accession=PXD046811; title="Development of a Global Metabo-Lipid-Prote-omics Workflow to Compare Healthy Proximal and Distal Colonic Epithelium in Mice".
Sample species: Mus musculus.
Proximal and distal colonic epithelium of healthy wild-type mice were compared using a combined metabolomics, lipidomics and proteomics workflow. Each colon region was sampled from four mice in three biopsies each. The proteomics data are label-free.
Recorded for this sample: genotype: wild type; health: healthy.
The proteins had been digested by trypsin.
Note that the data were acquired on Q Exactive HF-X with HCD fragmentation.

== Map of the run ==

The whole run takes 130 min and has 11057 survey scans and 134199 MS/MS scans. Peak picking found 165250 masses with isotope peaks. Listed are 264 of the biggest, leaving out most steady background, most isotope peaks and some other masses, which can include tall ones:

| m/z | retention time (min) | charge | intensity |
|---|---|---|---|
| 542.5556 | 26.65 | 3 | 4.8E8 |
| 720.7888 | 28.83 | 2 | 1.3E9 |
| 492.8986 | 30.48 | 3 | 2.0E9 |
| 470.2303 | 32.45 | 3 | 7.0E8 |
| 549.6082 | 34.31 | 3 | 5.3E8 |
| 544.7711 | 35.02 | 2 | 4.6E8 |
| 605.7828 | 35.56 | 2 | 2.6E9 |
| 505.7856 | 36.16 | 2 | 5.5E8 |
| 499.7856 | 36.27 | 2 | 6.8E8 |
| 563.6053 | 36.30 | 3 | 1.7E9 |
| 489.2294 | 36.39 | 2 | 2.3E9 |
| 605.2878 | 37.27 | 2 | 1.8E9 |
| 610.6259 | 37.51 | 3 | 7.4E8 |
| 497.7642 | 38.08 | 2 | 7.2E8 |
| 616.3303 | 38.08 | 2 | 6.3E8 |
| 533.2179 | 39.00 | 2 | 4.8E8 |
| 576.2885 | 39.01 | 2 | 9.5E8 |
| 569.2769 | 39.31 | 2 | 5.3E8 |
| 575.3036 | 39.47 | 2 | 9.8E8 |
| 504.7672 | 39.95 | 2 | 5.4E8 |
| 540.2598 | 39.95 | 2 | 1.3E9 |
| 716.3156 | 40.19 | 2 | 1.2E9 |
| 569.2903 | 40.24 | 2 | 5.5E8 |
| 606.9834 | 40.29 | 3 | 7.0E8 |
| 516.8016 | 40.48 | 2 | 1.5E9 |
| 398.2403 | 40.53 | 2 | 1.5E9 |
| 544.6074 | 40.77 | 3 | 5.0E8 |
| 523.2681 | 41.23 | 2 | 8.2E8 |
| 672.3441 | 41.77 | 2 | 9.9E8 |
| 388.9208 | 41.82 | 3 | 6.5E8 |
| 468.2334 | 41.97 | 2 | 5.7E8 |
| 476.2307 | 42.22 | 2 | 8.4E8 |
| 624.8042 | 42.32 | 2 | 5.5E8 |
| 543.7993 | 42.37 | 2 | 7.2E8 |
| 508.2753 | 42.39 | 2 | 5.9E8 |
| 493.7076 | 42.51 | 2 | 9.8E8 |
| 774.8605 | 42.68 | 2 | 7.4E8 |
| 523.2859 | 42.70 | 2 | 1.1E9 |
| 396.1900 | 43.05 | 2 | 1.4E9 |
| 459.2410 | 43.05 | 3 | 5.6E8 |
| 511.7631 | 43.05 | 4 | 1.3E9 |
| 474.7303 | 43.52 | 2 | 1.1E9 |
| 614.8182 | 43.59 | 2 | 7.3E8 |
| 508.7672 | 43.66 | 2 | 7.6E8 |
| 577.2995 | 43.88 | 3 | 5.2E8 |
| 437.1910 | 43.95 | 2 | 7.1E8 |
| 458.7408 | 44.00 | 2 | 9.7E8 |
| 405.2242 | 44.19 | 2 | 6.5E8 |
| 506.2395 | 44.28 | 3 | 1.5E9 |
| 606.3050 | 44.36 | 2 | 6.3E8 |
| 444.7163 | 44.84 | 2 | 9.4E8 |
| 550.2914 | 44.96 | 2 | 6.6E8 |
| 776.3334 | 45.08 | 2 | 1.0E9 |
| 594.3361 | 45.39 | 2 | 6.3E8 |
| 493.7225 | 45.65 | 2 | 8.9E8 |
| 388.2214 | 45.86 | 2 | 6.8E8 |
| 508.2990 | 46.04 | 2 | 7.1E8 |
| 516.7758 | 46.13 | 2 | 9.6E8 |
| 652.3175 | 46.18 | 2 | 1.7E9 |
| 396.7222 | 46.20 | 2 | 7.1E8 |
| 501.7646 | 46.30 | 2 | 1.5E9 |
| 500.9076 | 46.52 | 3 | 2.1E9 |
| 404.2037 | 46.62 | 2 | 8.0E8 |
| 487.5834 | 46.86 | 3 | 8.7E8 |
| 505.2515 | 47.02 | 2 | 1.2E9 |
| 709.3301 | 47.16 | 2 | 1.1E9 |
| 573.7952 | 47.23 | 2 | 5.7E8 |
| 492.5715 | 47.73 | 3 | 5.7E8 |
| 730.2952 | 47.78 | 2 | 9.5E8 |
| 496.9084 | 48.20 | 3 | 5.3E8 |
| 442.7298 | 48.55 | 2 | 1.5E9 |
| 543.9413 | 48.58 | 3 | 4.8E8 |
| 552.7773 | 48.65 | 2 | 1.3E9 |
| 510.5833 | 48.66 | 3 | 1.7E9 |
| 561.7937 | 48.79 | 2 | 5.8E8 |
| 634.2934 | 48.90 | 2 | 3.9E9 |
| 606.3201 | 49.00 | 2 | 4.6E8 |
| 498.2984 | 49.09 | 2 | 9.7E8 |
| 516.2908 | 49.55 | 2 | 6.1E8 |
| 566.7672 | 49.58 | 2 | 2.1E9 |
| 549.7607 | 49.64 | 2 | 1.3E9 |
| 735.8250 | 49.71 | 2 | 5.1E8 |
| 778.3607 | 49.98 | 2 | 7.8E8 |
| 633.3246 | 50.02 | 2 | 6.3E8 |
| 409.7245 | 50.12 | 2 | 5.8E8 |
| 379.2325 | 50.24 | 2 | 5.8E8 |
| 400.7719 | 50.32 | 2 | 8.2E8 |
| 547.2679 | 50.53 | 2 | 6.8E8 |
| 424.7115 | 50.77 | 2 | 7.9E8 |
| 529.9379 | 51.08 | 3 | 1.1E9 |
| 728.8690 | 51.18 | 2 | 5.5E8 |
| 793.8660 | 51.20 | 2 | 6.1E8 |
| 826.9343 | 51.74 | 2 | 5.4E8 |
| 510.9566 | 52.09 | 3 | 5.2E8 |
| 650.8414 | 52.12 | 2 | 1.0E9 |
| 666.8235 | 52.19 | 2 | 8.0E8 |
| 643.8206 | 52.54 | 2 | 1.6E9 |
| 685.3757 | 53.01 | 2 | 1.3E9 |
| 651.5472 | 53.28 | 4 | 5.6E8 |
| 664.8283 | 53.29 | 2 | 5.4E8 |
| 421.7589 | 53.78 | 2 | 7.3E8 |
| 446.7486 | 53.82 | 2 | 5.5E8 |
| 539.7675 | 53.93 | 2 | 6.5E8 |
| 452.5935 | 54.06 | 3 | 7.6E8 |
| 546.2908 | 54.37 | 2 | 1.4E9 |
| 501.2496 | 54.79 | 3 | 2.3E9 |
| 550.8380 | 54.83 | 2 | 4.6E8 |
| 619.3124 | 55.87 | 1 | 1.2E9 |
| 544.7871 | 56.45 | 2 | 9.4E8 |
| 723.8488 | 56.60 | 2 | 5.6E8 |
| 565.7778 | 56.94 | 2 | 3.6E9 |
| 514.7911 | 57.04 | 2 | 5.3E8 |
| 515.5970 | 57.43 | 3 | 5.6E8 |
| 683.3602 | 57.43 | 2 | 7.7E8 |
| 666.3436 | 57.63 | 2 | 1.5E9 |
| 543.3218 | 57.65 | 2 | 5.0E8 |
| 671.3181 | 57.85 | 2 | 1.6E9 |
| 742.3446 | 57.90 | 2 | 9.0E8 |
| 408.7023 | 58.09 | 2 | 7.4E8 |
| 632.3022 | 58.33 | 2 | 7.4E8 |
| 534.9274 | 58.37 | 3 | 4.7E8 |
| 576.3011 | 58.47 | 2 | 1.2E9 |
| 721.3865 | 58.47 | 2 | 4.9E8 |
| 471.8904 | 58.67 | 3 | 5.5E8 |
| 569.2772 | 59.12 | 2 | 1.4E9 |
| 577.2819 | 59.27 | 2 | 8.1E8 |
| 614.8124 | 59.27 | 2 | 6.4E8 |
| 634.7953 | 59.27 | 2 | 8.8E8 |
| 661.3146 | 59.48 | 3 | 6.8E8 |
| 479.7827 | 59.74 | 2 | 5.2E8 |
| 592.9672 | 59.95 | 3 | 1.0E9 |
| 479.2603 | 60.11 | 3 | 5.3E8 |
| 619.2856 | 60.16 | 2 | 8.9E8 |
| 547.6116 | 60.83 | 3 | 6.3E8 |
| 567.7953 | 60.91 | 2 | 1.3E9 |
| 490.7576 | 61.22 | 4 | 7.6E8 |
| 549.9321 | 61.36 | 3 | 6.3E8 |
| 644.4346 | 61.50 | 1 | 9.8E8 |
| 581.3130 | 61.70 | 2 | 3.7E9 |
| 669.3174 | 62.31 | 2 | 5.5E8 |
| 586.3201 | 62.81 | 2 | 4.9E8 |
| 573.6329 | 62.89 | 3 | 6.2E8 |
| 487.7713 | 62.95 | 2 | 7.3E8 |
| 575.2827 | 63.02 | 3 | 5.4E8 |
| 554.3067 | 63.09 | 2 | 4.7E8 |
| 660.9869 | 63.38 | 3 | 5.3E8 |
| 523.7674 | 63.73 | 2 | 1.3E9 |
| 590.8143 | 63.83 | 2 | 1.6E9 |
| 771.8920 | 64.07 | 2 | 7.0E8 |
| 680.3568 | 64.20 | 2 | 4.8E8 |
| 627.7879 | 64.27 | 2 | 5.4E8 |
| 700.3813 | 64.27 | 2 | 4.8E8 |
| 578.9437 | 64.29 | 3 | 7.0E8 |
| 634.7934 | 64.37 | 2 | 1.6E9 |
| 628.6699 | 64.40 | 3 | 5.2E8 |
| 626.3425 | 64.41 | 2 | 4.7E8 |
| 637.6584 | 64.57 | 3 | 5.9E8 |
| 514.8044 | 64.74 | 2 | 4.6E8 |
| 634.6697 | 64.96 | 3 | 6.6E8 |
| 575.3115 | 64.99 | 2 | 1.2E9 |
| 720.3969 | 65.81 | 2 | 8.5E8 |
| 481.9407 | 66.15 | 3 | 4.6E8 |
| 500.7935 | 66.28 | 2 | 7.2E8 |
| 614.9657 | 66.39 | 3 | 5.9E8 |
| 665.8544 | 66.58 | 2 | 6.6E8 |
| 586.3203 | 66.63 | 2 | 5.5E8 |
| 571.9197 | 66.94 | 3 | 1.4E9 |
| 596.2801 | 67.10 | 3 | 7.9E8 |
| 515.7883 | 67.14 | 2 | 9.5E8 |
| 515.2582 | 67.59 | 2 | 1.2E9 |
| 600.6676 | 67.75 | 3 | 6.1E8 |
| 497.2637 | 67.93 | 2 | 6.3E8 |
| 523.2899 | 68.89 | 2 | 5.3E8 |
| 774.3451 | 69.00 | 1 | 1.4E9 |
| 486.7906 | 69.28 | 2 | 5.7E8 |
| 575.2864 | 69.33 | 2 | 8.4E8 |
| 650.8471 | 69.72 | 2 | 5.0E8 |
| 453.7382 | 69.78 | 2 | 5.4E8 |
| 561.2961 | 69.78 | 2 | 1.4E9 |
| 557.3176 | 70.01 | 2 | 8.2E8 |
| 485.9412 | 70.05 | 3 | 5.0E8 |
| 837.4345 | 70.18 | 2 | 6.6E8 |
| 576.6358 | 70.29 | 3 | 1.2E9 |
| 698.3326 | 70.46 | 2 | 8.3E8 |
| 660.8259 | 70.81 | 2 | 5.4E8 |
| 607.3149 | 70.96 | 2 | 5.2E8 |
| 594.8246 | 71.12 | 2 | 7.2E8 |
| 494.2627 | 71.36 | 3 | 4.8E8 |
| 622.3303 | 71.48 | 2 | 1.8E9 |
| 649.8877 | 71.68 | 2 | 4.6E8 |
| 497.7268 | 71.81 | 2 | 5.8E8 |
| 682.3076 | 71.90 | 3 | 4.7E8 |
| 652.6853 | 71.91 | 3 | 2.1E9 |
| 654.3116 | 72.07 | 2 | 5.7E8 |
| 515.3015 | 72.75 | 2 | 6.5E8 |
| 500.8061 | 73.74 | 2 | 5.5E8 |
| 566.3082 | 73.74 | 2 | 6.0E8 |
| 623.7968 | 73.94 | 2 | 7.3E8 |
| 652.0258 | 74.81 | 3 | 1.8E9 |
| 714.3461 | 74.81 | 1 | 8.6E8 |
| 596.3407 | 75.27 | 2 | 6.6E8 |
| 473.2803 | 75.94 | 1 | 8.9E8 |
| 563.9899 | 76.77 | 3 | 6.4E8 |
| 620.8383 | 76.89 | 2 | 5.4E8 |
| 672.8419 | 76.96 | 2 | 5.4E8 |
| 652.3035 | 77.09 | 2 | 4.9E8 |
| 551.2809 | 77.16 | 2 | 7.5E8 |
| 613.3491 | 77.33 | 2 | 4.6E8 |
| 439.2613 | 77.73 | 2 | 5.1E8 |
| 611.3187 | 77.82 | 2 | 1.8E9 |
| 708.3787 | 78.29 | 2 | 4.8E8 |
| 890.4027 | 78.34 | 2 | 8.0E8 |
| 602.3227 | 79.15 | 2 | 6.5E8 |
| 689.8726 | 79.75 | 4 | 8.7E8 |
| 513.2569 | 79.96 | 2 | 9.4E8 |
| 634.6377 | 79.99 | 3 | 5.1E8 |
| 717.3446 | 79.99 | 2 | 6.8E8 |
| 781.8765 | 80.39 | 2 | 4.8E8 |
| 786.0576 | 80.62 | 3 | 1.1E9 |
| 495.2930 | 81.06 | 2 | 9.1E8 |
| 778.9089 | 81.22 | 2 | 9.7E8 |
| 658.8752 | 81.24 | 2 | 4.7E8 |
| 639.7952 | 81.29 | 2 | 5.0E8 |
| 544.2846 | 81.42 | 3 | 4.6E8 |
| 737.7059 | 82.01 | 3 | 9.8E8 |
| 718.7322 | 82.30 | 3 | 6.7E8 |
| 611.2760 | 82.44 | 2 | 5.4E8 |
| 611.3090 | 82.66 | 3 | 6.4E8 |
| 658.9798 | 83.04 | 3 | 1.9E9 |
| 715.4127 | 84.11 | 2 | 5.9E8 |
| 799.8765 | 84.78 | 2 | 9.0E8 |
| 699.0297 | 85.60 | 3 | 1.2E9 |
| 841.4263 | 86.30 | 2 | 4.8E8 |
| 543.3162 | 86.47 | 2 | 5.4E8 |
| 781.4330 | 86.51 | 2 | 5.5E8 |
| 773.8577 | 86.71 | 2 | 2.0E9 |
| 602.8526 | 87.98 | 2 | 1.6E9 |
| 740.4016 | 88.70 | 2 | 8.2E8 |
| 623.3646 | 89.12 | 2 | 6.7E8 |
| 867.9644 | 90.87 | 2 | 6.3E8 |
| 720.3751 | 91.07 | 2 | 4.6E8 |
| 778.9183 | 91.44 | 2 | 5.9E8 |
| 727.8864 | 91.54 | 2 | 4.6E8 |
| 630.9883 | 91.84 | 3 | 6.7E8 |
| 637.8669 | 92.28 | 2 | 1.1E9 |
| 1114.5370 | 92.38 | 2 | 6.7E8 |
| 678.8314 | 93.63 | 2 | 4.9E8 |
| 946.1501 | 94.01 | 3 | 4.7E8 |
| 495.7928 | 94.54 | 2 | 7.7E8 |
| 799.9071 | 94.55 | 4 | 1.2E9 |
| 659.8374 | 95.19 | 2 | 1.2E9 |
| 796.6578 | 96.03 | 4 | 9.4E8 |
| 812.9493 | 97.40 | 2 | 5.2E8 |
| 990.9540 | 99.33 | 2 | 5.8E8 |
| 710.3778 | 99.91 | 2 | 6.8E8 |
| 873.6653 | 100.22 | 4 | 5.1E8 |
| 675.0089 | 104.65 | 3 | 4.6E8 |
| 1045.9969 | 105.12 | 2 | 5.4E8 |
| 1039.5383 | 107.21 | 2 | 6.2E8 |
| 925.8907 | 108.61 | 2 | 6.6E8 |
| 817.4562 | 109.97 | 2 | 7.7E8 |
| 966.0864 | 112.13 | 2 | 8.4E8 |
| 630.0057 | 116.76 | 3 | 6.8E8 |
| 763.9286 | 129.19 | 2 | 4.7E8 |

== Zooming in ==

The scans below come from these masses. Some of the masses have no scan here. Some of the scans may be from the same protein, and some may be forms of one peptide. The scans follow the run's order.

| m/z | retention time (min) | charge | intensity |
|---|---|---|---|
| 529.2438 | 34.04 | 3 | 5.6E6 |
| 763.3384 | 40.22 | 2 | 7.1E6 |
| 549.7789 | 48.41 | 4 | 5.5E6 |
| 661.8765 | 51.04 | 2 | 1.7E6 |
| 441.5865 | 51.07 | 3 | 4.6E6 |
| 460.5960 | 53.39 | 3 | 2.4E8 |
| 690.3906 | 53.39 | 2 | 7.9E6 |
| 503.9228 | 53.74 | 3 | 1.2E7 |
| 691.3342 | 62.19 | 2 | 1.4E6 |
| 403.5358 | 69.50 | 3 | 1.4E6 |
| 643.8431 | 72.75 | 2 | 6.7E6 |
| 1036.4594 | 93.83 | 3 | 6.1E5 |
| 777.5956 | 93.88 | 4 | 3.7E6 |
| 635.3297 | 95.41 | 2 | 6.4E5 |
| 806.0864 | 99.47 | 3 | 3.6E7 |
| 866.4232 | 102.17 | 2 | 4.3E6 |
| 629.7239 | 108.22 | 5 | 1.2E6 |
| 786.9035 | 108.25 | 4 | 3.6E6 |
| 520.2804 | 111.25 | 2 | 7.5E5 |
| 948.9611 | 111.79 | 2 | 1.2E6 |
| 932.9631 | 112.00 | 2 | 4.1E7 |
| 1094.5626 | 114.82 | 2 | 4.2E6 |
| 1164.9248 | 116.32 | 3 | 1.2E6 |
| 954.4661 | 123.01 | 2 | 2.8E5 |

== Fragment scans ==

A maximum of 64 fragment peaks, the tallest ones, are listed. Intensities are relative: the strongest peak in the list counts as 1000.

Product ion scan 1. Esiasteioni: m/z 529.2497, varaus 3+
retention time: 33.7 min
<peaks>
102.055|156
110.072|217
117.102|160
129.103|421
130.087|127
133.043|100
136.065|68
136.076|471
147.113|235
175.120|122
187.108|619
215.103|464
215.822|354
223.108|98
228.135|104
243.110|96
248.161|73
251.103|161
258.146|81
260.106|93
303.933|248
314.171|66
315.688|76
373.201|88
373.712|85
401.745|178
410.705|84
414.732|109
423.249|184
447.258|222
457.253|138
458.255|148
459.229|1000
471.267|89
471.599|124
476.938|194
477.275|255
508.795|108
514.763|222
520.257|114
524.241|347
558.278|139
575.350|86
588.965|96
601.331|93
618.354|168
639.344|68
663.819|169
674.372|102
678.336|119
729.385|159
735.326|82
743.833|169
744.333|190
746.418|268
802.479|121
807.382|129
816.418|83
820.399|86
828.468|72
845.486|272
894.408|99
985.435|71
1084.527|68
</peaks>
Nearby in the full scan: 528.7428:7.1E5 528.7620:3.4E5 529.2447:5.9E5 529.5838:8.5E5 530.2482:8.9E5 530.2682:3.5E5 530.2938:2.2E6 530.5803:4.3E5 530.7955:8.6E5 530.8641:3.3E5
Assigned peaks:
y1: 147.11
y9: 1084.53
y11++: 663.82
y12++: 743.83
b2: 260.11
y1-H2O: 129.10
y1-NH3: 130.09
y2-H2O: 258.15
y12-NH3++: 735.33
E immonium: 102.06
H immonium: 110.07
C(cam) immonium: 133.04
y12++ M+1: 744.33
Candidates:
#1 VC(+57.02)NQVEHLNSEEK 90%
Source protein: Interferon-induced protein with tetratricopeptide repeats 3 (Ifit3, Q64345)

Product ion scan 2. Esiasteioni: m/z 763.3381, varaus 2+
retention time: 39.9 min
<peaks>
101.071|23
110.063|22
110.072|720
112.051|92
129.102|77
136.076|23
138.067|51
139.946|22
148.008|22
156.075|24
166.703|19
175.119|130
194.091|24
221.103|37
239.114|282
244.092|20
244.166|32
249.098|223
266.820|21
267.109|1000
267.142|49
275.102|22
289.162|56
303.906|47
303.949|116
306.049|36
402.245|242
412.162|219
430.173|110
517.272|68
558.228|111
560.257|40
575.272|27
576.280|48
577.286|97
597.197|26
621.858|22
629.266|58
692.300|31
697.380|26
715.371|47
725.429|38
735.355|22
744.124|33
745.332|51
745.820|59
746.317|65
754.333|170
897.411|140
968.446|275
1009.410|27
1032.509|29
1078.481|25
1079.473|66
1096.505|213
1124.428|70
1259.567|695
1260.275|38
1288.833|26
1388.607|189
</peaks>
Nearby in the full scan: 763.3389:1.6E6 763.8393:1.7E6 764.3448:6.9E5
Assigned peaks:
y1: 175.12
y2: 289.16
y3: 402.25
y4: 517.27
y8: 897.41
y9: 968.45
y10: 1096.51
y11: 1259.57
y12: 1388.61
b2: 267.11
b3: 430.17
b4: 558.23
b5: 629.27
b9: 1009.41
b10: 1124.43
y10-H2O: 1078.48
y10-NH3: 1079.47
b2-H2O: 249.10
b3-H2O: 412.16
a2: 239.11
prec-H2O++: 754.33
Q immonium: 101.07
H immonium: 110.07
Y immonium: 136.08
Candidates:
#1 HEYQAN(-17.03)GPEDLNR 70%
Source protein: Destrin (Dstn, Q9R0P5), if the peptide is right

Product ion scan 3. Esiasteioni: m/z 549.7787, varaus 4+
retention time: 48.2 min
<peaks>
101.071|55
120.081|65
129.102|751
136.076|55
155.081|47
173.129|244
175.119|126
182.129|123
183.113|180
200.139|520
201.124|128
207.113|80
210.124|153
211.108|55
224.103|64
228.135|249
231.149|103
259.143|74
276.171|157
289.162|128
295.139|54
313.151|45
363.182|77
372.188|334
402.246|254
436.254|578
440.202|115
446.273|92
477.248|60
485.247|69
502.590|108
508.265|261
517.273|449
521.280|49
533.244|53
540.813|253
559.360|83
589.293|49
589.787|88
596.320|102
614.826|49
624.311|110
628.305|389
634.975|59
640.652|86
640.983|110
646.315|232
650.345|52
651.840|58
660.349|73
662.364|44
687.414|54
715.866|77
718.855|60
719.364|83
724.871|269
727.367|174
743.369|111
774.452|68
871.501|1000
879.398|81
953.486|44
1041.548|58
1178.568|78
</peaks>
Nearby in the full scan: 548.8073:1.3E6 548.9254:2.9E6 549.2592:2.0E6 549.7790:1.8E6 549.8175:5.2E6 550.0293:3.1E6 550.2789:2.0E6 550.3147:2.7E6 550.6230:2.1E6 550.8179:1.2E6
Assigned peaks:
y1: 175.12
y2: 289.16
y3: 402.25
y4: 517.27
y4++: 259.14
y5: 646.32
y6: 743.37
y6++: 372.19
y17+++: 640.98
b2: 276.17
b10++: 614.83
b11++: 650.35
b13++: 727.37
b13+++: 485.25
y5-H2O: 628.31
y6-H2O++: 363.18
y8-H2O: 879.40
y8-H2O++: 440.20
b4-NH3++: 207.11
b13-NH3++: 718.86
int. PGIKHE: 662.36
Q immonium: 101.07
F immonium: 120.08
Y immonium: 136.08
b13-NH3++ M+1: 719.36
Candidates:
#1 KFPGIKHEYQAN(-17.03)GPEDLNR 70%
Source protein: Destrin (Dstn, Q9R0P5), if the peptide is right

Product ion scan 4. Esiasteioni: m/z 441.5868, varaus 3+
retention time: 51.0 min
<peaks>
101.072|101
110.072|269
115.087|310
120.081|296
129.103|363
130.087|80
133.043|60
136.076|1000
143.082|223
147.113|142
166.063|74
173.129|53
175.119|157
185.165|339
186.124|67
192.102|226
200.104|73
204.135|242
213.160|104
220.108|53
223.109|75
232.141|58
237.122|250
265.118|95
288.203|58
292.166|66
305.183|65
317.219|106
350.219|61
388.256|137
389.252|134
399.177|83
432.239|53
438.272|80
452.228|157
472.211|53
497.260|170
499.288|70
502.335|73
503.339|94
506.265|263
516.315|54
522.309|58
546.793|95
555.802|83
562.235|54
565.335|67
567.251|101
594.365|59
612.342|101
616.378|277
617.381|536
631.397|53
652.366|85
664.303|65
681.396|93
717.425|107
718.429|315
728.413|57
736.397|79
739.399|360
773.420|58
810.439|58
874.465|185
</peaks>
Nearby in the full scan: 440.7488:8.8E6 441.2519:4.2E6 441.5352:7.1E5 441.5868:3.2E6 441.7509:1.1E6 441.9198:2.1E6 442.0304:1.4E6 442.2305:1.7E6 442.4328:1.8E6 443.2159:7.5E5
Assigned peaks:
y1: 147.11
y2: 204.14
y3: 317.22
y4: 388.26
y5: 516.32
y8: 773.42
y9: 874.47
y10++: 506.27
y11++: 555.80
y12++: 612.34
b2: 213.16
b7: 736.40
y1-H2O: 129.10
y1-NH3: 130.09
y2-H2O: 186.12
y5-NH3: 499.29
y10-H2O++: 497.26
y11-H2O++: 546.79
a2: 185.17
int. LVH: 350.22
Q immonium: 101.07
H immonium: 110.07
Candidates:
#1 VLVHTDAAQALGK 99%
Source protein: Selenocysteine lyase (Scly, Q9JLI6)

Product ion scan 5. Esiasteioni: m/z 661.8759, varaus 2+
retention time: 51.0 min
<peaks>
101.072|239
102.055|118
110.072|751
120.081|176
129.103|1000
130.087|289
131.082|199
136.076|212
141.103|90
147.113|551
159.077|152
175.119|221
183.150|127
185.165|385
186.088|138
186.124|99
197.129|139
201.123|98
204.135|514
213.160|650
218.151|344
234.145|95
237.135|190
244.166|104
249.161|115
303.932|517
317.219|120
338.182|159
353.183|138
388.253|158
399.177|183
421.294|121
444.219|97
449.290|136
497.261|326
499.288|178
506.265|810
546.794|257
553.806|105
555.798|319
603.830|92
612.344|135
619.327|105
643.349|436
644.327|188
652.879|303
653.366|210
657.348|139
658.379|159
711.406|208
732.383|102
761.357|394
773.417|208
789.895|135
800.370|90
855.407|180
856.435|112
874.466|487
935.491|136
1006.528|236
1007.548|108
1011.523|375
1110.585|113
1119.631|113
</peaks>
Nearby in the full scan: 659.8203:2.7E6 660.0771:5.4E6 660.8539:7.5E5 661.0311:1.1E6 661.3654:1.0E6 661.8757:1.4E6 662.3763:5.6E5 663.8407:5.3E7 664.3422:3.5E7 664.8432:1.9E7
The same neutral mass as scan 4, at another charge and at about the same time. Recurring here: that scan's y2, y3, y4, y8, y9, y10++, y11++ and y12++.
Assigned peaks:
y1: 147.11
y2: 204.14
y3: 317.22
y4: 388.25
y7: 658.38
y8: 773.42
y9: 874.47
y10: 1011.52
y10++: 506.27
y11: 1110.59
y11++: 555.80
y12++: 612.34
b2: 213.16
b4: 449.29
b9: 935.49
b10: 1006.53
b11: 1119.63
y1-H2O: 129.10
y1-NH3: 130.09
y2-H2O: 186.12
y5-NH3: 499.29
y9-H2O: 856.44
y10-H2O++: 497.26
y11-H2O++: 546.79
y12-NH3++: 603.83
a2: 185.17
a4: 421.29
prec-H2O++: 652.88
prec-NH3++: 653.37
int. VH: 237.14
int. VHT: 338.18
Q immonium: 101.07
H immonium: 110.07
Candidates:
#1 VLVHTDAAQALGK 99%
Source protein: Selenocysteine lyase (Scly, Q9JLI6)

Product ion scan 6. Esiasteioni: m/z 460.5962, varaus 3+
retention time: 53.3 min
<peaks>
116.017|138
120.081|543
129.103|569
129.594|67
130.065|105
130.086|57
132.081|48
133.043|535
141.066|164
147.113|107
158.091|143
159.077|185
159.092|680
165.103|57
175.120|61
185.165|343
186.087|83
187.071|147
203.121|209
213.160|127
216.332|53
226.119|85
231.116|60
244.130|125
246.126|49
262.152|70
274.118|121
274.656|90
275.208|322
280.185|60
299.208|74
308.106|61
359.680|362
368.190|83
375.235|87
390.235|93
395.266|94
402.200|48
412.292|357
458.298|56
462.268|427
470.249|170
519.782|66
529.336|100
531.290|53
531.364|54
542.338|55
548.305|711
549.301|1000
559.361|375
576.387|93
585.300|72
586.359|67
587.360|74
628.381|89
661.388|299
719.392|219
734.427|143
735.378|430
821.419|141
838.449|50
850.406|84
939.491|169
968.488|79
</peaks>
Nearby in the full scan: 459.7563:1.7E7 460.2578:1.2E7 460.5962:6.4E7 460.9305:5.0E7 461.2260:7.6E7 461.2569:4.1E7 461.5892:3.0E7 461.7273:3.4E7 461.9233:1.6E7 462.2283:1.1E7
Assigned peaks:
y1: 147.11
y2: 275.21
y3: 390.24
y5: 548.31
y5++: 274.66
y6: 661.39
y7: 821.42
y8: 968.49
b3: 299.21
b4: 412.29
b5: 559.36
b5++: 280.19
b6: 719.39
y1-H2O: 129.10
y1-NH3: 130.09
y2-NH3++: 129.59
b4-NH3: 395.27
b5-NH3: 542.34
a5: 531.36
int. SADK: 402.20
F immonium: 120.08
C(cam) immonium: 133.04
Candidates:
#1 KAVIFC(+57.02)LSADKK 99%
Source protein: Destrin (Dstn, Q9R0P5)

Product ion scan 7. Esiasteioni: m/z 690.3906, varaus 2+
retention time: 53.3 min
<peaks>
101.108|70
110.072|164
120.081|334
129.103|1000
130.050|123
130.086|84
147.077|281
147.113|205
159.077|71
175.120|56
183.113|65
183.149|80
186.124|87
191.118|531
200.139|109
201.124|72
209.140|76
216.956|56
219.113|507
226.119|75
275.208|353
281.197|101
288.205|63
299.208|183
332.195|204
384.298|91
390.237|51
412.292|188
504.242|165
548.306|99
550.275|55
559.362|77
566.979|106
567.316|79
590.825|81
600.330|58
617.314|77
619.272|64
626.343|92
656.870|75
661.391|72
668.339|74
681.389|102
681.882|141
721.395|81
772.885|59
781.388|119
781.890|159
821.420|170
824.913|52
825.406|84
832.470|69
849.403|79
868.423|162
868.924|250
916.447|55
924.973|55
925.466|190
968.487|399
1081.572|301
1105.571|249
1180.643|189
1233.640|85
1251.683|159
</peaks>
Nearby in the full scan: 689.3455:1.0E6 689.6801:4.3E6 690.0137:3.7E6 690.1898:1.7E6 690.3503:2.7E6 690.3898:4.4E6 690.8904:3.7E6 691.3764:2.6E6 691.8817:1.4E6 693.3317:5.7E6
Same neutral mass as scan 6, at another charge and at about the same time. Shared peaks include that scan's b5, y1, y2, y3, y5, y6, y7 and y8.
Assigned peaks:
y1: 147.11
y2: 275.21
y3: 390.24
y5: 548.31
y6: 661.39
y7: 821.42
y8: 968.49
y9: 1081.57
y10: 1180.64
y10++: 590.83
y11: 1251.68
y11++: 626.34
b2: 200.14
b3: 299.21
b4: 412.29
b5: 559.36
b7: 832.47
b10: 1105.57
y1-H2O: 129.10
y1-NH3: 130.09
b2-NH3: 183.11
b3-H2O: 281.20
a1: 101.11
a4: 384.30
prec-H2O++: 681.39
prec-NH3++: 681.88
int. SA: 159.08
int. LS: 201.12
F immonium: 120.08
Candidates:
#1 KAVIFC(+57.02)LSADKK 99%
Source protein: Destrin (Dstn, Q9R0P5)

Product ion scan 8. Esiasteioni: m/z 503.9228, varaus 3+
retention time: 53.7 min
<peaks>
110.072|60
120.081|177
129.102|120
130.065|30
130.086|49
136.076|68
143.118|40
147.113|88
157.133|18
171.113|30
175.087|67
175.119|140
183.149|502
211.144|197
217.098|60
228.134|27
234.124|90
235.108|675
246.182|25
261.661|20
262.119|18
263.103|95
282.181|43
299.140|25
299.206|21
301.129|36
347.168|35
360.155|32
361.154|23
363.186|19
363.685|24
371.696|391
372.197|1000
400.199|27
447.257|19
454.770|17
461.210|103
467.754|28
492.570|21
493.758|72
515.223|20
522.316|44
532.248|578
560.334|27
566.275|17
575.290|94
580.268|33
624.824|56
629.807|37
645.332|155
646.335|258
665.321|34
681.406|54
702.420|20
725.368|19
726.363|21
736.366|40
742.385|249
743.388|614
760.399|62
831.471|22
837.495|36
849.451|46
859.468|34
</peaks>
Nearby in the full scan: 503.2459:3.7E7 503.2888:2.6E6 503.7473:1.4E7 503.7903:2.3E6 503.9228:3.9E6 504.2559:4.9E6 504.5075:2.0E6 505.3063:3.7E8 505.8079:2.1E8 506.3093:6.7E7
Assigned peaks:
y1: 147.11
y6: 736.37
y7: 849.45
y8++: 493.76
y9++: 575.29
y10++: 624.82
b2: 262.12
y1-H2O: 129.10
y1-NH3: 130.09
a2: 234.12
H immonium: 110.07
F immonium: 120.08
Y immonium: 136.08
Candidates:
#1 NFVYHLSDVC(+57.02)KK 90%
Source protein: Immunoglobulin J chain (Jchain, P01592)
Probable co-eluting peptide: DFPIANGDR [z=2] - y1 175.12, b2 263.10, y3 347.17, b3 360.16, y4 461.21, y5 532.25, y6 645.33, y7 742.39

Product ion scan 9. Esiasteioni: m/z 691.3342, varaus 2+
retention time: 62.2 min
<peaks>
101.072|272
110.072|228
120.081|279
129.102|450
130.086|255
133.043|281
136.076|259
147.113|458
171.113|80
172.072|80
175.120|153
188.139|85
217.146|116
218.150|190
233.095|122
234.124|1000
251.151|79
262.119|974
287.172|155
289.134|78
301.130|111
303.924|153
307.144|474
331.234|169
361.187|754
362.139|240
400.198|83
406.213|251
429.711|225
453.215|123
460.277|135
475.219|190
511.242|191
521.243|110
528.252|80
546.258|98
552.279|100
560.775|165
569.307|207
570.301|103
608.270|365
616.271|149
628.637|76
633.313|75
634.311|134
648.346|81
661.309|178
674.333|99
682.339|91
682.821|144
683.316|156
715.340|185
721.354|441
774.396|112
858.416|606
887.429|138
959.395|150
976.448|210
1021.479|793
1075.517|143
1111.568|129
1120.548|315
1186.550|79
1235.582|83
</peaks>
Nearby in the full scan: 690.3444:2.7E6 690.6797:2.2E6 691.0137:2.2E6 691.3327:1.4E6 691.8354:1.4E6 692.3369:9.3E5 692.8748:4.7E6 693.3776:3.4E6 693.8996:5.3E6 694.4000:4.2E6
Relative to scan 8, the neutral mass is about 128.09 Da lighter. The peaks in common include that scan's b2 and y1. Moved by the same mass, divided by the ion's charge: scan 8's y6 to 608.27 (y5 here), y7 to 721.35 (y6 here), y8++ to 429.71 (y7++ here), y9++ to 511.24 (y8++ here), y10++ to 560.78 (y9++ here).
Assigned peaks:
y1: 147.11
y2: 307.14
y3: 406.21
y4: 521.24
y5: 608.27
y6: 721.35
y7: 858.42
y7++: 429.71
y8: 1021.48
y8++: 511.24
y9: 1120.55
y9++: 560.78
y10++: 634.31
b2: 262.12
b3: 361.19
b5: 661.31
b6: 774.40
b8: 976.45
b9: 1075.52
y1-H2O: 129.10
y1-NH3: 130.09
y2-H2O: 289.13
a2: 234.12
a5: 633.31
prec-NH3++: 682.82
int. HL: 251.15
int. YH: 301.13
int. VYH: 400.20
H immonium: 110.07
F immonium: 120.08
C(cam) immonium: 133.04
Y immonium: 136.08
Candidates:
#1 NFVYHLSDVC(+57.02)K 99%
Source protein: Immunoglobulin J chain (Jchain, P01592)

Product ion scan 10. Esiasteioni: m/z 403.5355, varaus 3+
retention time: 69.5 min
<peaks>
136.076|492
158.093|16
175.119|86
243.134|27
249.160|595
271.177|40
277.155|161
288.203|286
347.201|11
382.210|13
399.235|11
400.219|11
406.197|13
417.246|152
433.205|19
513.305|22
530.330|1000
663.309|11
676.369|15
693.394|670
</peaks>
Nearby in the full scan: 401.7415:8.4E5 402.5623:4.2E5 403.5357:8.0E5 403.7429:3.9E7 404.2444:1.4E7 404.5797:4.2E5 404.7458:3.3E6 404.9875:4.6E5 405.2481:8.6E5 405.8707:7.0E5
Assigned peaks:
y1: 175.12
y3: 433.21
b5: 663.31
y1-NH3: 158.09
Y immonium: 136.08
Candidates:
#1 DIRDYLEER 90%
Source protein: Selenocysteine lyase (Scly, Q9JLI6)

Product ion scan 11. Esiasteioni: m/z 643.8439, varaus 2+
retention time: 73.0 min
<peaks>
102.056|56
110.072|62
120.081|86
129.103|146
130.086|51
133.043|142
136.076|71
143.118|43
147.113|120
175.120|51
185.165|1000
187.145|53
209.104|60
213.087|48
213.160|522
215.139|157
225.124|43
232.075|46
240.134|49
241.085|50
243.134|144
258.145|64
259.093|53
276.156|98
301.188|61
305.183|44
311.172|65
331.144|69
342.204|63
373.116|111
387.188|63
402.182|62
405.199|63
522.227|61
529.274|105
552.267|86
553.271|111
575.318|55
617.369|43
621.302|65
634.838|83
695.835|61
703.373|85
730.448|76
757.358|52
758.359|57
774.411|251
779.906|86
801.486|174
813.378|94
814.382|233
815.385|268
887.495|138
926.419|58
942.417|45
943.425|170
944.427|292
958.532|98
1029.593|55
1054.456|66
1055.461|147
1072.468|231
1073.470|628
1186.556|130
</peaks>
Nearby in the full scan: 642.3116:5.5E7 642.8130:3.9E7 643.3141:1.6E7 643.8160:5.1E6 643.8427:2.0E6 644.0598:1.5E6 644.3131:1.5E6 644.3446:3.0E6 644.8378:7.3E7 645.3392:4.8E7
Assigned peaks:
y1: 147.11
y3: 305.18
y6: 617.37
y7: 730.45
y8: 801.49
y10: 1029.59
b3: 373.12
y1-H2O: 129.10
y1-NH3: 130.09
a1: 133.04
prec-H2O++: 634.84
Candidates:
#1 C(+57.02)PDIAIQLAGTK 90%
Source protein: Glutathione synthetase (Gss, P51855)
Probable co-eluting peptide: GLC(+57.02)AIAQAESLR [z=2] - y1 175.12, b3 331.14, b4 402.18, y5 575.32, y6 703.37, y7 774.41, y8 887.50, y9 958.53

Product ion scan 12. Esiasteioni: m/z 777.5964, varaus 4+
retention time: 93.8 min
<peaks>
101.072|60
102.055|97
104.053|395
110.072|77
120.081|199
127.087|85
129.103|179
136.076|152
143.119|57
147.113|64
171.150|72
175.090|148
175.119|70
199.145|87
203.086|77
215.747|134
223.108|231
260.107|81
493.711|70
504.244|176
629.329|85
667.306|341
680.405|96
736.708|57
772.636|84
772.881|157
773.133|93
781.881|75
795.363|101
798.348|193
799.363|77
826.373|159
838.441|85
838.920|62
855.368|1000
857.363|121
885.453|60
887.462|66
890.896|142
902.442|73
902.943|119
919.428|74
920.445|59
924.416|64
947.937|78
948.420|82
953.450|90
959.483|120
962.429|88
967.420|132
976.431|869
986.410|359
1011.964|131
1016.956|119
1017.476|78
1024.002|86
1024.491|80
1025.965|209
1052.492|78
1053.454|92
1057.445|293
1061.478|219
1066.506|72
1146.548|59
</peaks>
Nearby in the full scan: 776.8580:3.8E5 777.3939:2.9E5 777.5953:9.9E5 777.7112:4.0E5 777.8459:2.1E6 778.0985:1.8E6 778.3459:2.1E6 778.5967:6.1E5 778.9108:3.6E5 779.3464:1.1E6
Assigned peaks:
y1: 147.11
y4: 504.24
y5: 667.31
y6: 798.35
y7: 855.37
y8: 986.41
y8++: 493.71
y9: 1057.45
b6: 629.33
b9: 1024.49
b14++: 826.37
b15++: 890.90
b18++: 976.43
b19++: 1025.97
b20++: 1061.48
y1-H2O: 129.10
b18-H2O++: 967.42
b19-H2O++: 1016.96
b20-H2O++: 1052.49
int. AM-CO: 175.09
int. AM: 203.09
int. AMG: 260.11
Q immonium: 101.07
E immonium: 102.06
M immonium: 104.05
H immonium: 110.07
F immonium: 120.08
Y immonium: 136.08
Candidates:
#1 DGTQKVTYMVHDFEEGGGVAMGMYNQDK 90%
Source protein: Isocitrate dehydrogenase [NADP] cytoplasmic (Idh1, O88844)

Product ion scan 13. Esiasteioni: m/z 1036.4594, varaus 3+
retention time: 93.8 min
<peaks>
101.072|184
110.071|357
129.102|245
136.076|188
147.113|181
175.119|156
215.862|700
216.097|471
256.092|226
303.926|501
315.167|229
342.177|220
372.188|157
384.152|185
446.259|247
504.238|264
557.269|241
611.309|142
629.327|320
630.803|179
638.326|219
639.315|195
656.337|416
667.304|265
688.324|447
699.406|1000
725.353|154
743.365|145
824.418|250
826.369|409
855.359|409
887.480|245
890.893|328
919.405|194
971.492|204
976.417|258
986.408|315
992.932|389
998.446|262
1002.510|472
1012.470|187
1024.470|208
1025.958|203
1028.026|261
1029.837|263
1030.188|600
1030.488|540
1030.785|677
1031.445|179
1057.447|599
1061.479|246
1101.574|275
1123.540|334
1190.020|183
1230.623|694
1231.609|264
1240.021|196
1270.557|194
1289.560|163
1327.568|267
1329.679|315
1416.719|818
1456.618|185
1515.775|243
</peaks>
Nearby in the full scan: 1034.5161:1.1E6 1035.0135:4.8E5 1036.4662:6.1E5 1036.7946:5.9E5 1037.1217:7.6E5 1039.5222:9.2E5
The same neutral mass as scan 12, in a different charge state and at about the same time. Recurring here: that scan's b19++, b20++, y1, y4, y5, y7, y8 and y9.
Assigned peaks:
y1: 147.11
y4: 504.24
y5: 667.30
y7: 855.36
y8: 986.41
y9: 1057.45
y12: 1270.56
y13: 1327.57
y14: 1456.62
y18++: 992.93
y22++: 1240.02
y23++: 1289.56
b6: 629.33
b6++: 315.17
b9: 1024.47
b10: 1123.54
b11++: 630.80
b12++: 688.32
b14++: 826.37
b15++: 890.89
b16++: 919.41
b18++: 976.42
b19++: 1025.96
b20++: 1061.48
y1-H2O: 129.10
y3-H2O: 372.19
b3-H2O: 256.09
b4-H2O: 384.15
b6-H2O: 611.31
prec-NH3+++: 1030.79
Q immonium: 101.07
H immonium: 110.07
Y immonium: 136.08
Candidates:
#1 DGTQKVTYMVHDFEEGGGVAMGMYNQDK 99%
Source protein: Isocitrate dehydrogenase [NADP] cytoplasmic (Idh1, O88844)

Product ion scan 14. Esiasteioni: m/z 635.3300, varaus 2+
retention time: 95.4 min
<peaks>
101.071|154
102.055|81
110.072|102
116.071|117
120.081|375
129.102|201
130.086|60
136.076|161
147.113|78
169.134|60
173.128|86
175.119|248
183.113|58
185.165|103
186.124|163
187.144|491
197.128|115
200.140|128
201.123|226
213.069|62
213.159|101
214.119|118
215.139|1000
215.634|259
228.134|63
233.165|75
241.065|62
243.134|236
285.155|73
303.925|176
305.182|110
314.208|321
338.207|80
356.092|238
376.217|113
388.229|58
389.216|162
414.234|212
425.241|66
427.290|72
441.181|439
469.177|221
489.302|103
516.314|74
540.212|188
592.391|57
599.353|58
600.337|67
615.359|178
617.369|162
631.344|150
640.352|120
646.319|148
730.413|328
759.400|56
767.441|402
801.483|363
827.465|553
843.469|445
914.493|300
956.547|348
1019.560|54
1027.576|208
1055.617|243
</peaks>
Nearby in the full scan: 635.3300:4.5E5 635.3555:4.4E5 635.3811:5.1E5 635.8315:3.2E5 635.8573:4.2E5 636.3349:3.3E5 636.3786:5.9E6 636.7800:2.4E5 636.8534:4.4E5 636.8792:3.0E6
Against scan 11, the neutral mass is about 17.03 Da lighter. Recurring here: scan 11's y1, y3, y6 and y8. Shifted by that mass: scan 11's b3 to 356.09.
Assigned peaks:
y1: 147.11
y3: 305.18
y4: 376.22
y5: 489.30
y6: 617.37
y8: 801.48
b2: 241.07
b3: 356.09
b4: 469.18
b5: 540.21
y1-H2O: 129.10
y1-NH3: 130.09
y6-H2O: 599.35
y6-NH3: 600.34
a2: 213.07
a4: 441.18
Q immonium: 101.07
Candidates:
#1 C(+39.99)PDIAIQLAGTK 75%
Source protein: Glutathione synthetase (Gss, P51855), if the peptide is right

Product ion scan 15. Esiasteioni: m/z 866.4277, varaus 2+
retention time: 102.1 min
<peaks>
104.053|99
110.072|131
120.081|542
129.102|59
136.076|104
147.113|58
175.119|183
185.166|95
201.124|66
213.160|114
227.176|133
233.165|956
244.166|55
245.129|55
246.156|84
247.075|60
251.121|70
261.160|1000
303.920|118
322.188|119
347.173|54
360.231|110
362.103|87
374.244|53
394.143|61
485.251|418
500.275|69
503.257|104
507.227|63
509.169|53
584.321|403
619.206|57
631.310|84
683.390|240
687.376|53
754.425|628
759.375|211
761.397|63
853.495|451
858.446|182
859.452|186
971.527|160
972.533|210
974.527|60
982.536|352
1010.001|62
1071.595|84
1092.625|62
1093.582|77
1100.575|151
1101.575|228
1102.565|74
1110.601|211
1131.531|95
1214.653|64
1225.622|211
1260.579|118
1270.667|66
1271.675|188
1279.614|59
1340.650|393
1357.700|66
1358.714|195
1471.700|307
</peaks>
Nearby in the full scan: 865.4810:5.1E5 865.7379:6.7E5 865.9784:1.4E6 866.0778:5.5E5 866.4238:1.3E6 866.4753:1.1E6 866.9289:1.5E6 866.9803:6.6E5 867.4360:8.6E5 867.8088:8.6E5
Assigned peaks:
y1: 175.12
y2: 322.19
y3: 485.25
y4: 584.32
y5: 683.39
y6: 754.43
y7: 853.50
y8: 982.54
y9: 1110.60
y10: 1225.62
y11: 1340.65
y12: 1471.70
b2: 261.16
b4: 507.23
a2: 233.17
int. MD: 247.08
int. MDD: 362.10
int. FMD: 394.14
int. FMDD: 509.17
M immonium: 104.05
F immonium: 120.08
Y immonium: 136.08
Candidates:
#1 LFMDDQEVAVVYFR 99%
Source protein: Glutathione synthetase (Gss, P51855)
Probable co-eluting peptide: LFLSGLELVQQGAEAR [z=2] - y2 246.16, b3 374.24, y5 503.26, y7 759.38, y8 858.45, y9 971.53, y10 1100.58, y13 1357.70

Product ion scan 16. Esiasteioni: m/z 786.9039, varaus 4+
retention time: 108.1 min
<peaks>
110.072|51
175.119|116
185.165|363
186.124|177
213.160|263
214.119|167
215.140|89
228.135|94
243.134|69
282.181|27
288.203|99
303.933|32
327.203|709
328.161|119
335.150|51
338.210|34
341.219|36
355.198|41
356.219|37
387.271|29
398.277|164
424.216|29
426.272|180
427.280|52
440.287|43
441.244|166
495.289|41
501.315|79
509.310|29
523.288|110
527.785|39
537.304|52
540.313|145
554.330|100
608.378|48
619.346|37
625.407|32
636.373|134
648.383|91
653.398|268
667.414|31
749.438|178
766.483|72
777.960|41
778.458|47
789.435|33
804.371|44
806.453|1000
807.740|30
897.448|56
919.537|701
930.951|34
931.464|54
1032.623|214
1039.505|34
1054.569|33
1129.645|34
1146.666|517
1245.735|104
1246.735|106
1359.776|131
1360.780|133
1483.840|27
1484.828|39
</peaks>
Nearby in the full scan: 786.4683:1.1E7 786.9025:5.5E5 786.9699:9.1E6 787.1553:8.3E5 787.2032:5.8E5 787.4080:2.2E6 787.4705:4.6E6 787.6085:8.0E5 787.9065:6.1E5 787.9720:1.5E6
Assigned peaks:
y1: 175.12
y2: 335.15
y6: 804.37
y24+++: 897.45
b2: 243.13
b3: 356.22
b3-H2O: 338.21
a2: 215.14
H immonium: 110.07
Candidates:
#1 EILVGDVGATITDPFKHFVGMLPEKDC(+57.02)R 90%
Source protein: Destrin (Dstn, Q9R0P5)
Probable co-eluting peptide: VINVNLIGTFNVIR [z=2] - b2 213.16, y2 288.20, b3 327.20, y3 387.27, b4 426.27, y4 501.32, b5 540.31, y5 648.38, b6 653.40, b7 766.48, y7 806.45, y8 919.54, y9 1032.62, y10 1146.67, y11 1245.74, y12 1359.78

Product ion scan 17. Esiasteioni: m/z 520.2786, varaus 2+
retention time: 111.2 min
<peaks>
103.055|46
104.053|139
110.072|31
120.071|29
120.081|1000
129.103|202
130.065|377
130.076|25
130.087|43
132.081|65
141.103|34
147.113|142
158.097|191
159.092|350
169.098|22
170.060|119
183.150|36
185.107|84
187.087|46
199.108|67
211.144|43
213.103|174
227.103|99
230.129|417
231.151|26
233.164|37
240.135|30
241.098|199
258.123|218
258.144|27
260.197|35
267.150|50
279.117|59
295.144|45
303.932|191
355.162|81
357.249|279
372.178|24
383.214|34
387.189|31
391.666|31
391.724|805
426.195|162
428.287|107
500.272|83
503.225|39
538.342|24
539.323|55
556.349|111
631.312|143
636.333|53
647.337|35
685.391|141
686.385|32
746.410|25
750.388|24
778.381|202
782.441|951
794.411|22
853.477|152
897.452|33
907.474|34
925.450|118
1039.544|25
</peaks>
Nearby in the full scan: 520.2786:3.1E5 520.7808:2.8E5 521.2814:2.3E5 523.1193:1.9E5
Assigned peaks:
y1: 147.11
y2: 260.20
y3: 357.25
y4: 428.29
y5: 556.35
y6: 685.39
y7: 782.44
y7++: 391.72
y8: 853.48
b2: 258.12
y1-H2O: 129.10
y1-NH3: 130.09
y5-NH3: 539.32
y7-NH3++: 383.21
a2: 230.13
int. AP-CO: 141.10
int. AP: 169.10
int. PL-CO: 183.15
int. PE-CO: 199.11
int. PL: 211.14
int. PE: 227.10
int. PEQ: 355.16
int. PEQAPL: 636.33
W immonium: 159.09
Candidates:
#1 WAPEQAPLK 90%
Source protein: Destrin (Dstn, Q9R0P5)

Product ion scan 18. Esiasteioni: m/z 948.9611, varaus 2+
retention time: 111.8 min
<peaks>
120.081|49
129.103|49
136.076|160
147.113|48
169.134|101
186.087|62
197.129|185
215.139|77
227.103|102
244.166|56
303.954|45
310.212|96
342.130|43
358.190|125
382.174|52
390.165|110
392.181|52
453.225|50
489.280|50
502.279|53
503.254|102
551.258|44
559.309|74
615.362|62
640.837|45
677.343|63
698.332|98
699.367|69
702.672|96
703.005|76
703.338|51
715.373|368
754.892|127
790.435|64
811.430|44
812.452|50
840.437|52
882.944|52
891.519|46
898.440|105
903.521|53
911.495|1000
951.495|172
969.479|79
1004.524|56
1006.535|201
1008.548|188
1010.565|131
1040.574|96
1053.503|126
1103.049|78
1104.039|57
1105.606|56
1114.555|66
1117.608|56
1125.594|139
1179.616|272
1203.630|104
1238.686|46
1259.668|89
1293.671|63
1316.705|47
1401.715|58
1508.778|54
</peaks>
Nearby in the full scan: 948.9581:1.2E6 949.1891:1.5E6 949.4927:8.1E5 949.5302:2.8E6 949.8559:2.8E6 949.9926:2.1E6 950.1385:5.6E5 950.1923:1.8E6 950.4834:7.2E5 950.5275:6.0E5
Assigned peaks:
y4: 551.26
y5: 698.33
y7: 898.44
y8: 969.48
y10: 1179.62
y11: 1293.67
b2: 186.09
F immonium: 120.08
Candidates:
#1 GQETSTNPIASIFAW(+31.99)SR 35%
Source protein: Isocitrate dehydrogenase [NADP] cytoplasmic (Idh1, O88844), if the peptide is right

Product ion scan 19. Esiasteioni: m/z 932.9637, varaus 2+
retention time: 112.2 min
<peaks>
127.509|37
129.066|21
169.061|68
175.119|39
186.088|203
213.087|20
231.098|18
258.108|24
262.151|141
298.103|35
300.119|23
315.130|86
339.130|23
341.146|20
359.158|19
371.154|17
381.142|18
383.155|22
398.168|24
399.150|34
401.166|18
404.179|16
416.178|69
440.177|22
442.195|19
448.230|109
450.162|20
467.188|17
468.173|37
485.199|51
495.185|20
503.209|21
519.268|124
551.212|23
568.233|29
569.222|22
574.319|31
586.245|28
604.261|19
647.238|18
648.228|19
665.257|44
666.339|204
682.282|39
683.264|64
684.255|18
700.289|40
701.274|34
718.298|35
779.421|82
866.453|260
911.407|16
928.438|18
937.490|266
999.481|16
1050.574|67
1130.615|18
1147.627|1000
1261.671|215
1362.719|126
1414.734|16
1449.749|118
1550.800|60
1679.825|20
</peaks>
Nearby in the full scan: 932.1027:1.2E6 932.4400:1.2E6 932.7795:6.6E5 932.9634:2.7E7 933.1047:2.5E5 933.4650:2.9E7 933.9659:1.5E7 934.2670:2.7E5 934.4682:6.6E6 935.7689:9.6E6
Assigned peaks:
y1: 175.12
y2: 262.15
y3: 448.23
y4: 519.27
y5: 666.34
y6: 779.42
y7: 866.45
y8: 937.49
y9: 1050.57
y10: 1147.63
y10++: 574.32
y11: 1261.67
y12: 1362.72
y13: 1449.75
y14: 1550.80
b2: 186.09
b3: 315.13
b4: 416.18
b5: 503.21
b6: 604.26
b7: 718.30
b9: 928.44
b10: 999.48
b2-NH3: 169.06
b3-NH3: 298.10
b4-H2O: 398.17
b4-NH3: 399.15
b5-H2O: 485.20
b6-H2O: 586.25
b7-H2O: 700.29
b7-NH3: 701.27
b9-NH3: 911.41
int. ET-H2O: 213.09
int. ET: 231.10
int. QE: 258.11
int. QET-H2O: 341.15
int. QET: 359.16
int. TSTN: 404.18
Candidates:
#1 GQETSTNPIASIFAWSR 99%
Source protein: Isocitrate dehydrogenase [NADP] cytoplasmic (Idh1, O88844)

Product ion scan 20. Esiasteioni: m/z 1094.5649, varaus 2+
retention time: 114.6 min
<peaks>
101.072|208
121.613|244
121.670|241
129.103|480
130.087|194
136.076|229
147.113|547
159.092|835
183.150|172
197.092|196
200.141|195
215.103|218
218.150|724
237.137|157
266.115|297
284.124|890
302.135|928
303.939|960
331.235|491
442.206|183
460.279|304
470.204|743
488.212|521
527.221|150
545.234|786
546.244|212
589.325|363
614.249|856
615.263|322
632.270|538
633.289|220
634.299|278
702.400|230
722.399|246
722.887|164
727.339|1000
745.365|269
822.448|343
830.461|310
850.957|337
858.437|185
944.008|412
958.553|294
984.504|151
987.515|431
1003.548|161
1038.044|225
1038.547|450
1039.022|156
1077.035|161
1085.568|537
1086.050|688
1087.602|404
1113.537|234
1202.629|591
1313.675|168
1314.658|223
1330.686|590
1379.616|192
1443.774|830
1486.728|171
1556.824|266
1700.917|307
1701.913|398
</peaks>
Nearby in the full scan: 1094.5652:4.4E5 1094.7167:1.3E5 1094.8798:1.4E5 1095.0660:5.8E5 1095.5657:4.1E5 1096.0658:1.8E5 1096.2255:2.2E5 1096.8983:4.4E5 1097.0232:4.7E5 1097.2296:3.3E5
Assigned peaks:
y1: 147.11
y2: 218.15
y3: 331.24
y4: 460.28
y5: 589.33
y6: 702.40
y7: 830.46
y8: 958.55
y9: 1087.60
y10: 1202.63
y11: 1330.69
y12: 1443.77
y12++: 722.40
y14++: 822.45
y15: 1700.92
y15++: 850.96
y16++: 944.01
y17++: 987.52
y18++: 1038.04
b2: 215.10
b3: 302.14
b4: 488.21
b5: 545.23
b6: 632.27
b7: 745.37
b8: 858.44
b13: 1486.73
y1-H2O: 129.10
y1-NH3: 130.09
y2-H2O: 200.14
y11-NH3: 1313.68
b2-H2O: 197.09
b3-H2O: 284.12
b4-H2O: 470.20
b5-H2O: 527.22
b6-H2O: 614.25
b7-H2O: 727.34
prec-H2O++: 1085.57
prec-NH3++: 1086.05
Q immonium: 101.07
W immonium: 159.09
y18++ M+1: 1038.55
y15 M+1: 1701.91
Candidates:
#1 (+42.01)-ATSWGSILQDEKQLEELAK 99%
Source protein: Glutathione synthetase (Gss, P51855)

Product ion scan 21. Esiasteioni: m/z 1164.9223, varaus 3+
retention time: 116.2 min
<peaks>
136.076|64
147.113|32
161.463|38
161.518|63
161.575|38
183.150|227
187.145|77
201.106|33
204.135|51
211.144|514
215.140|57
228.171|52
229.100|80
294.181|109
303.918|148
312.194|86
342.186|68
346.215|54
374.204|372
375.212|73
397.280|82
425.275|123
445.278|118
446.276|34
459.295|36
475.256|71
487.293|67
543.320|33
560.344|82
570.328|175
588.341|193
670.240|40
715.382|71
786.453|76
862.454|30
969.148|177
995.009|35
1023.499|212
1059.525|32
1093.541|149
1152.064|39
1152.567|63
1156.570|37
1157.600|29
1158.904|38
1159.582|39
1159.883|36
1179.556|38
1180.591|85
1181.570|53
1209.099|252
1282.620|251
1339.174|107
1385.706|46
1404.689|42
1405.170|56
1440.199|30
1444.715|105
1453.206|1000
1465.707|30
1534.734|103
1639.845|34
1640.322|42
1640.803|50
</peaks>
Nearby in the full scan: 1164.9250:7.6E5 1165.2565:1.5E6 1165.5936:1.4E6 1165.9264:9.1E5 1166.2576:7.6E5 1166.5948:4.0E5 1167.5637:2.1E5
Assigned peaks:
y1: 147.11
y2: 204.14
y5: 445.28
y8: 786.45
y14: 1385.71
y18++: 995.01
y19++: 1059.53
y21++: 1152.06
y22++: 1180.59
y23++: 1209.10
y24++: 1282.62
y25++: 1339.17
y26++: 1404.69
y27++: 1453.21
y28++: 1534.73
y30+++: 1093.54
b2: 215.14
b3: 312.19
b4: 425.28
b5: 588.34
y27-NH3++: 1444.72
b3-H2O: 294.18
b5-H2O: 570.33
a2: 187.15
a4: 397.28
a5: 560.34
prec-H2O+++: 1158.90
int. PL-CO: 183.15
int. PM-CO: 201.11
int. PL: 211.14
int. PM: 229.10
int. PML: 342.19
int. TPLY: 475.26
int. PLYPML: 715.38
Y immonium: 136.08
y21++ M+1: 1152.57
Candidates:
#1 LTPLYPMLFGGGQEWNFRPGTENTPMIAGLGK 99%
Source protein: a variant or close relative of Selenocysteine lyase (Scly, Q9JLI6)

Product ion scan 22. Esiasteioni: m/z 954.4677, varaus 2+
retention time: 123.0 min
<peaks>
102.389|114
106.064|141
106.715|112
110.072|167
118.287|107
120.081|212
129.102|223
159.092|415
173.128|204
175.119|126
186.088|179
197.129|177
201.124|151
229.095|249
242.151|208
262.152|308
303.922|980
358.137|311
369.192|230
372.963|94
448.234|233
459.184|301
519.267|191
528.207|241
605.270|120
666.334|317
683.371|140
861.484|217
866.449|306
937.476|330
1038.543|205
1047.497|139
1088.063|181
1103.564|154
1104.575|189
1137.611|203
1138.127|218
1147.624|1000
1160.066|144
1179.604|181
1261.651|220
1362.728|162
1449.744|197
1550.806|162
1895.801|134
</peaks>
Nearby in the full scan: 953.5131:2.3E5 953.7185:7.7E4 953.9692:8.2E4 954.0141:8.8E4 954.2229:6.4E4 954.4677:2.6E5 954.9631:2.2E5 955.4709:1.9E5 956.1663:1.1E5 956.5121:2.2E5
Against scan 19, this peptide measures about 43.01 Da heavier. Recurring here: scan 19's y5, y7, y8, y10, y11, y12, y13 and y14. Moved by the same mass: scan 19's b2 to 229.10, b3 to 358.14, b4 to 459.18.
Assigned peaks:
y1: 175.12
y2: 262.15
y3: 448.23
y4: 519.27
y5: 666.33
y7: 866.45
y8: 937.48
y10: 1147.62
y11: 1261.65
y12: 1362.73
y13: 1449.74
y14: 1550.81
b2: 229.10
b3: 358.14
b4: 459.18
b5-H2O: 528.21
int. SI-CO: 173.13
int. SI: 201.12
F immonium: 120.08
W immonium: 159.09
Candidates:
#1 (+43.01)-GQETSTNPIASIFAWSR 85%
Source protein: Isocitrate dehydrogenase [NADP] cytoplasmic (Idh1, O88844)

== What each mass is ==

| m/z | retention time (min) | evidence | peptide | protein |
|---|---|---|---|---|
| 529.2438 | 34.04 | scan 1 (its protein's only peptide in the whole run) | VC(+57.02)NQVEHLNSEEK | Ifit3 (rests on one peptide) |
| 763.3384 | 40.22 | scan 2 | HEYQAN(-17.03)GPEDLNR (uncertain) | Dstn, if the peptide is right |
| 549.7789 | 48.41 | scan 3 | KFPGIKHEYQAN(-17.03)GPEDLNR (uncertain) | Dstn, if the peptide is right |
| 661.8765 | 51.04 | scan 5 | VLVHTDAAQALGK | Scly |
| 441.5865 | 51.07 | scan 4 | VLVHTDAAQALGK | Scly |
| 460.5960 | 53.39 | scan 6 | KAVIFC(+57.02)LSADKK | Dstn |
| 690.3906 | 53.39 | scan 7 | KAVIFC(+57.02)LSADKK | Dstn |
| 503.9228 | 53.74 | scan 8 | NFVYHLSDVC(+57.02)KK | Jchain |
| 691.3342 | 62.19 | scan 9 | NFVYHLSDVC(+57.02)K | Jchain |
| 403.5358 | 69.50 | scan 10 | DIRDYLEER | Scly |
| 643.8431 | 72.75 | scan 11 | C(+57.02)PDIAIQLAGTK | Gss |
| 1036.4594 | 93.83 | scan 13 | DGTQKVTYMVHDFEEGGGVAMGMYNQDK | Idh1 |
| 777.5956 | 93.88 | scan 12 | DGTQKVTYMVHDFEEGGGVAMGMYNQDK | Idh1 |
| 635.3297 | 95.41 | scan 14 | C(+39.99)PDIAIQLAGTK (uncertain) | Gss, if the peptide is right |
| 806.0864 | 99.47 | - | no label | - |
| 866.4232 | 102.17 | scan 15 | LFMDDQEVAVVYFR | Gss |
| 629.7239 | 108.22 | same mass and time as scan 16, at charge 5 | EILVGDVGATITDPFKHFVGMLPEKDC(+57.02)R | Dstn |
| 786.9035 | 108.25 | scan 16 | EILVGDVGATITDPFKHFVGMLPEKDC(+57.02)R | Dstn |
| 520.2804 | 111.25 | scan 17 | WAPEQAPLK | Dstn |
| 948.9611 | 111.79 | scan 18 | GQETSTNPIASIFAW(+31.99)SR (only a guess) | Idh1, if the peptide is right |
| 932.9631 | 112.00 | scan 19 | GQETSTNPIASIFAWSR | Idh1 |
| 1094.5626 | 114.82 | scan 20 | (+42.01)-ATSWGSILQDEKQLEELAK | Gss |
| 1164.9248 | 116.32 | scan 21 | LTPLYPMLFGGGQEWNFRPGTENTPMIAGLGK | a variant or close relative of Scly |
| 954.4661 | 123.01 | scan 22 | (+43.01)-GQETSTNPIASIFAWSR | Idh1 |

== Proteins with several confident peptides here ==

- Scans 4, 5, 10 and 21: 3 peptides of Selenocysteine lyase (Scly, Q9JLI6) or of its close relatives.
- Scans 6, 7, 16 and 17: 3 peptides of Destrin (Dstn, Q9R0P5). These scans cover residues 34-45, 54-81 and 104-112 of its 165 residues. Scans 2 and 3 may belong here too.
- Scans 8 and 9: 2 peptides of Immunoglobulin J chain (Jchain, P01592). These scans cover residues 81-92 of its 159 residues.
- Scans 11, 15 and 20: 3 peptides of Glutathione synthetase (Gss, P51855). These scans cover residues 2-20, 254-267 and 294-305 of its 474 residues. Scan 14 may belong here too.
- Scans 12, 13, 19 and 22: 2 peptides of Isocitrate dehydrogenase [NADP] cytoplasmic (Idh1, O88844). These scans cover residues 160-187 and 322-338 of its 414 residues. Scan 18 may belong here too.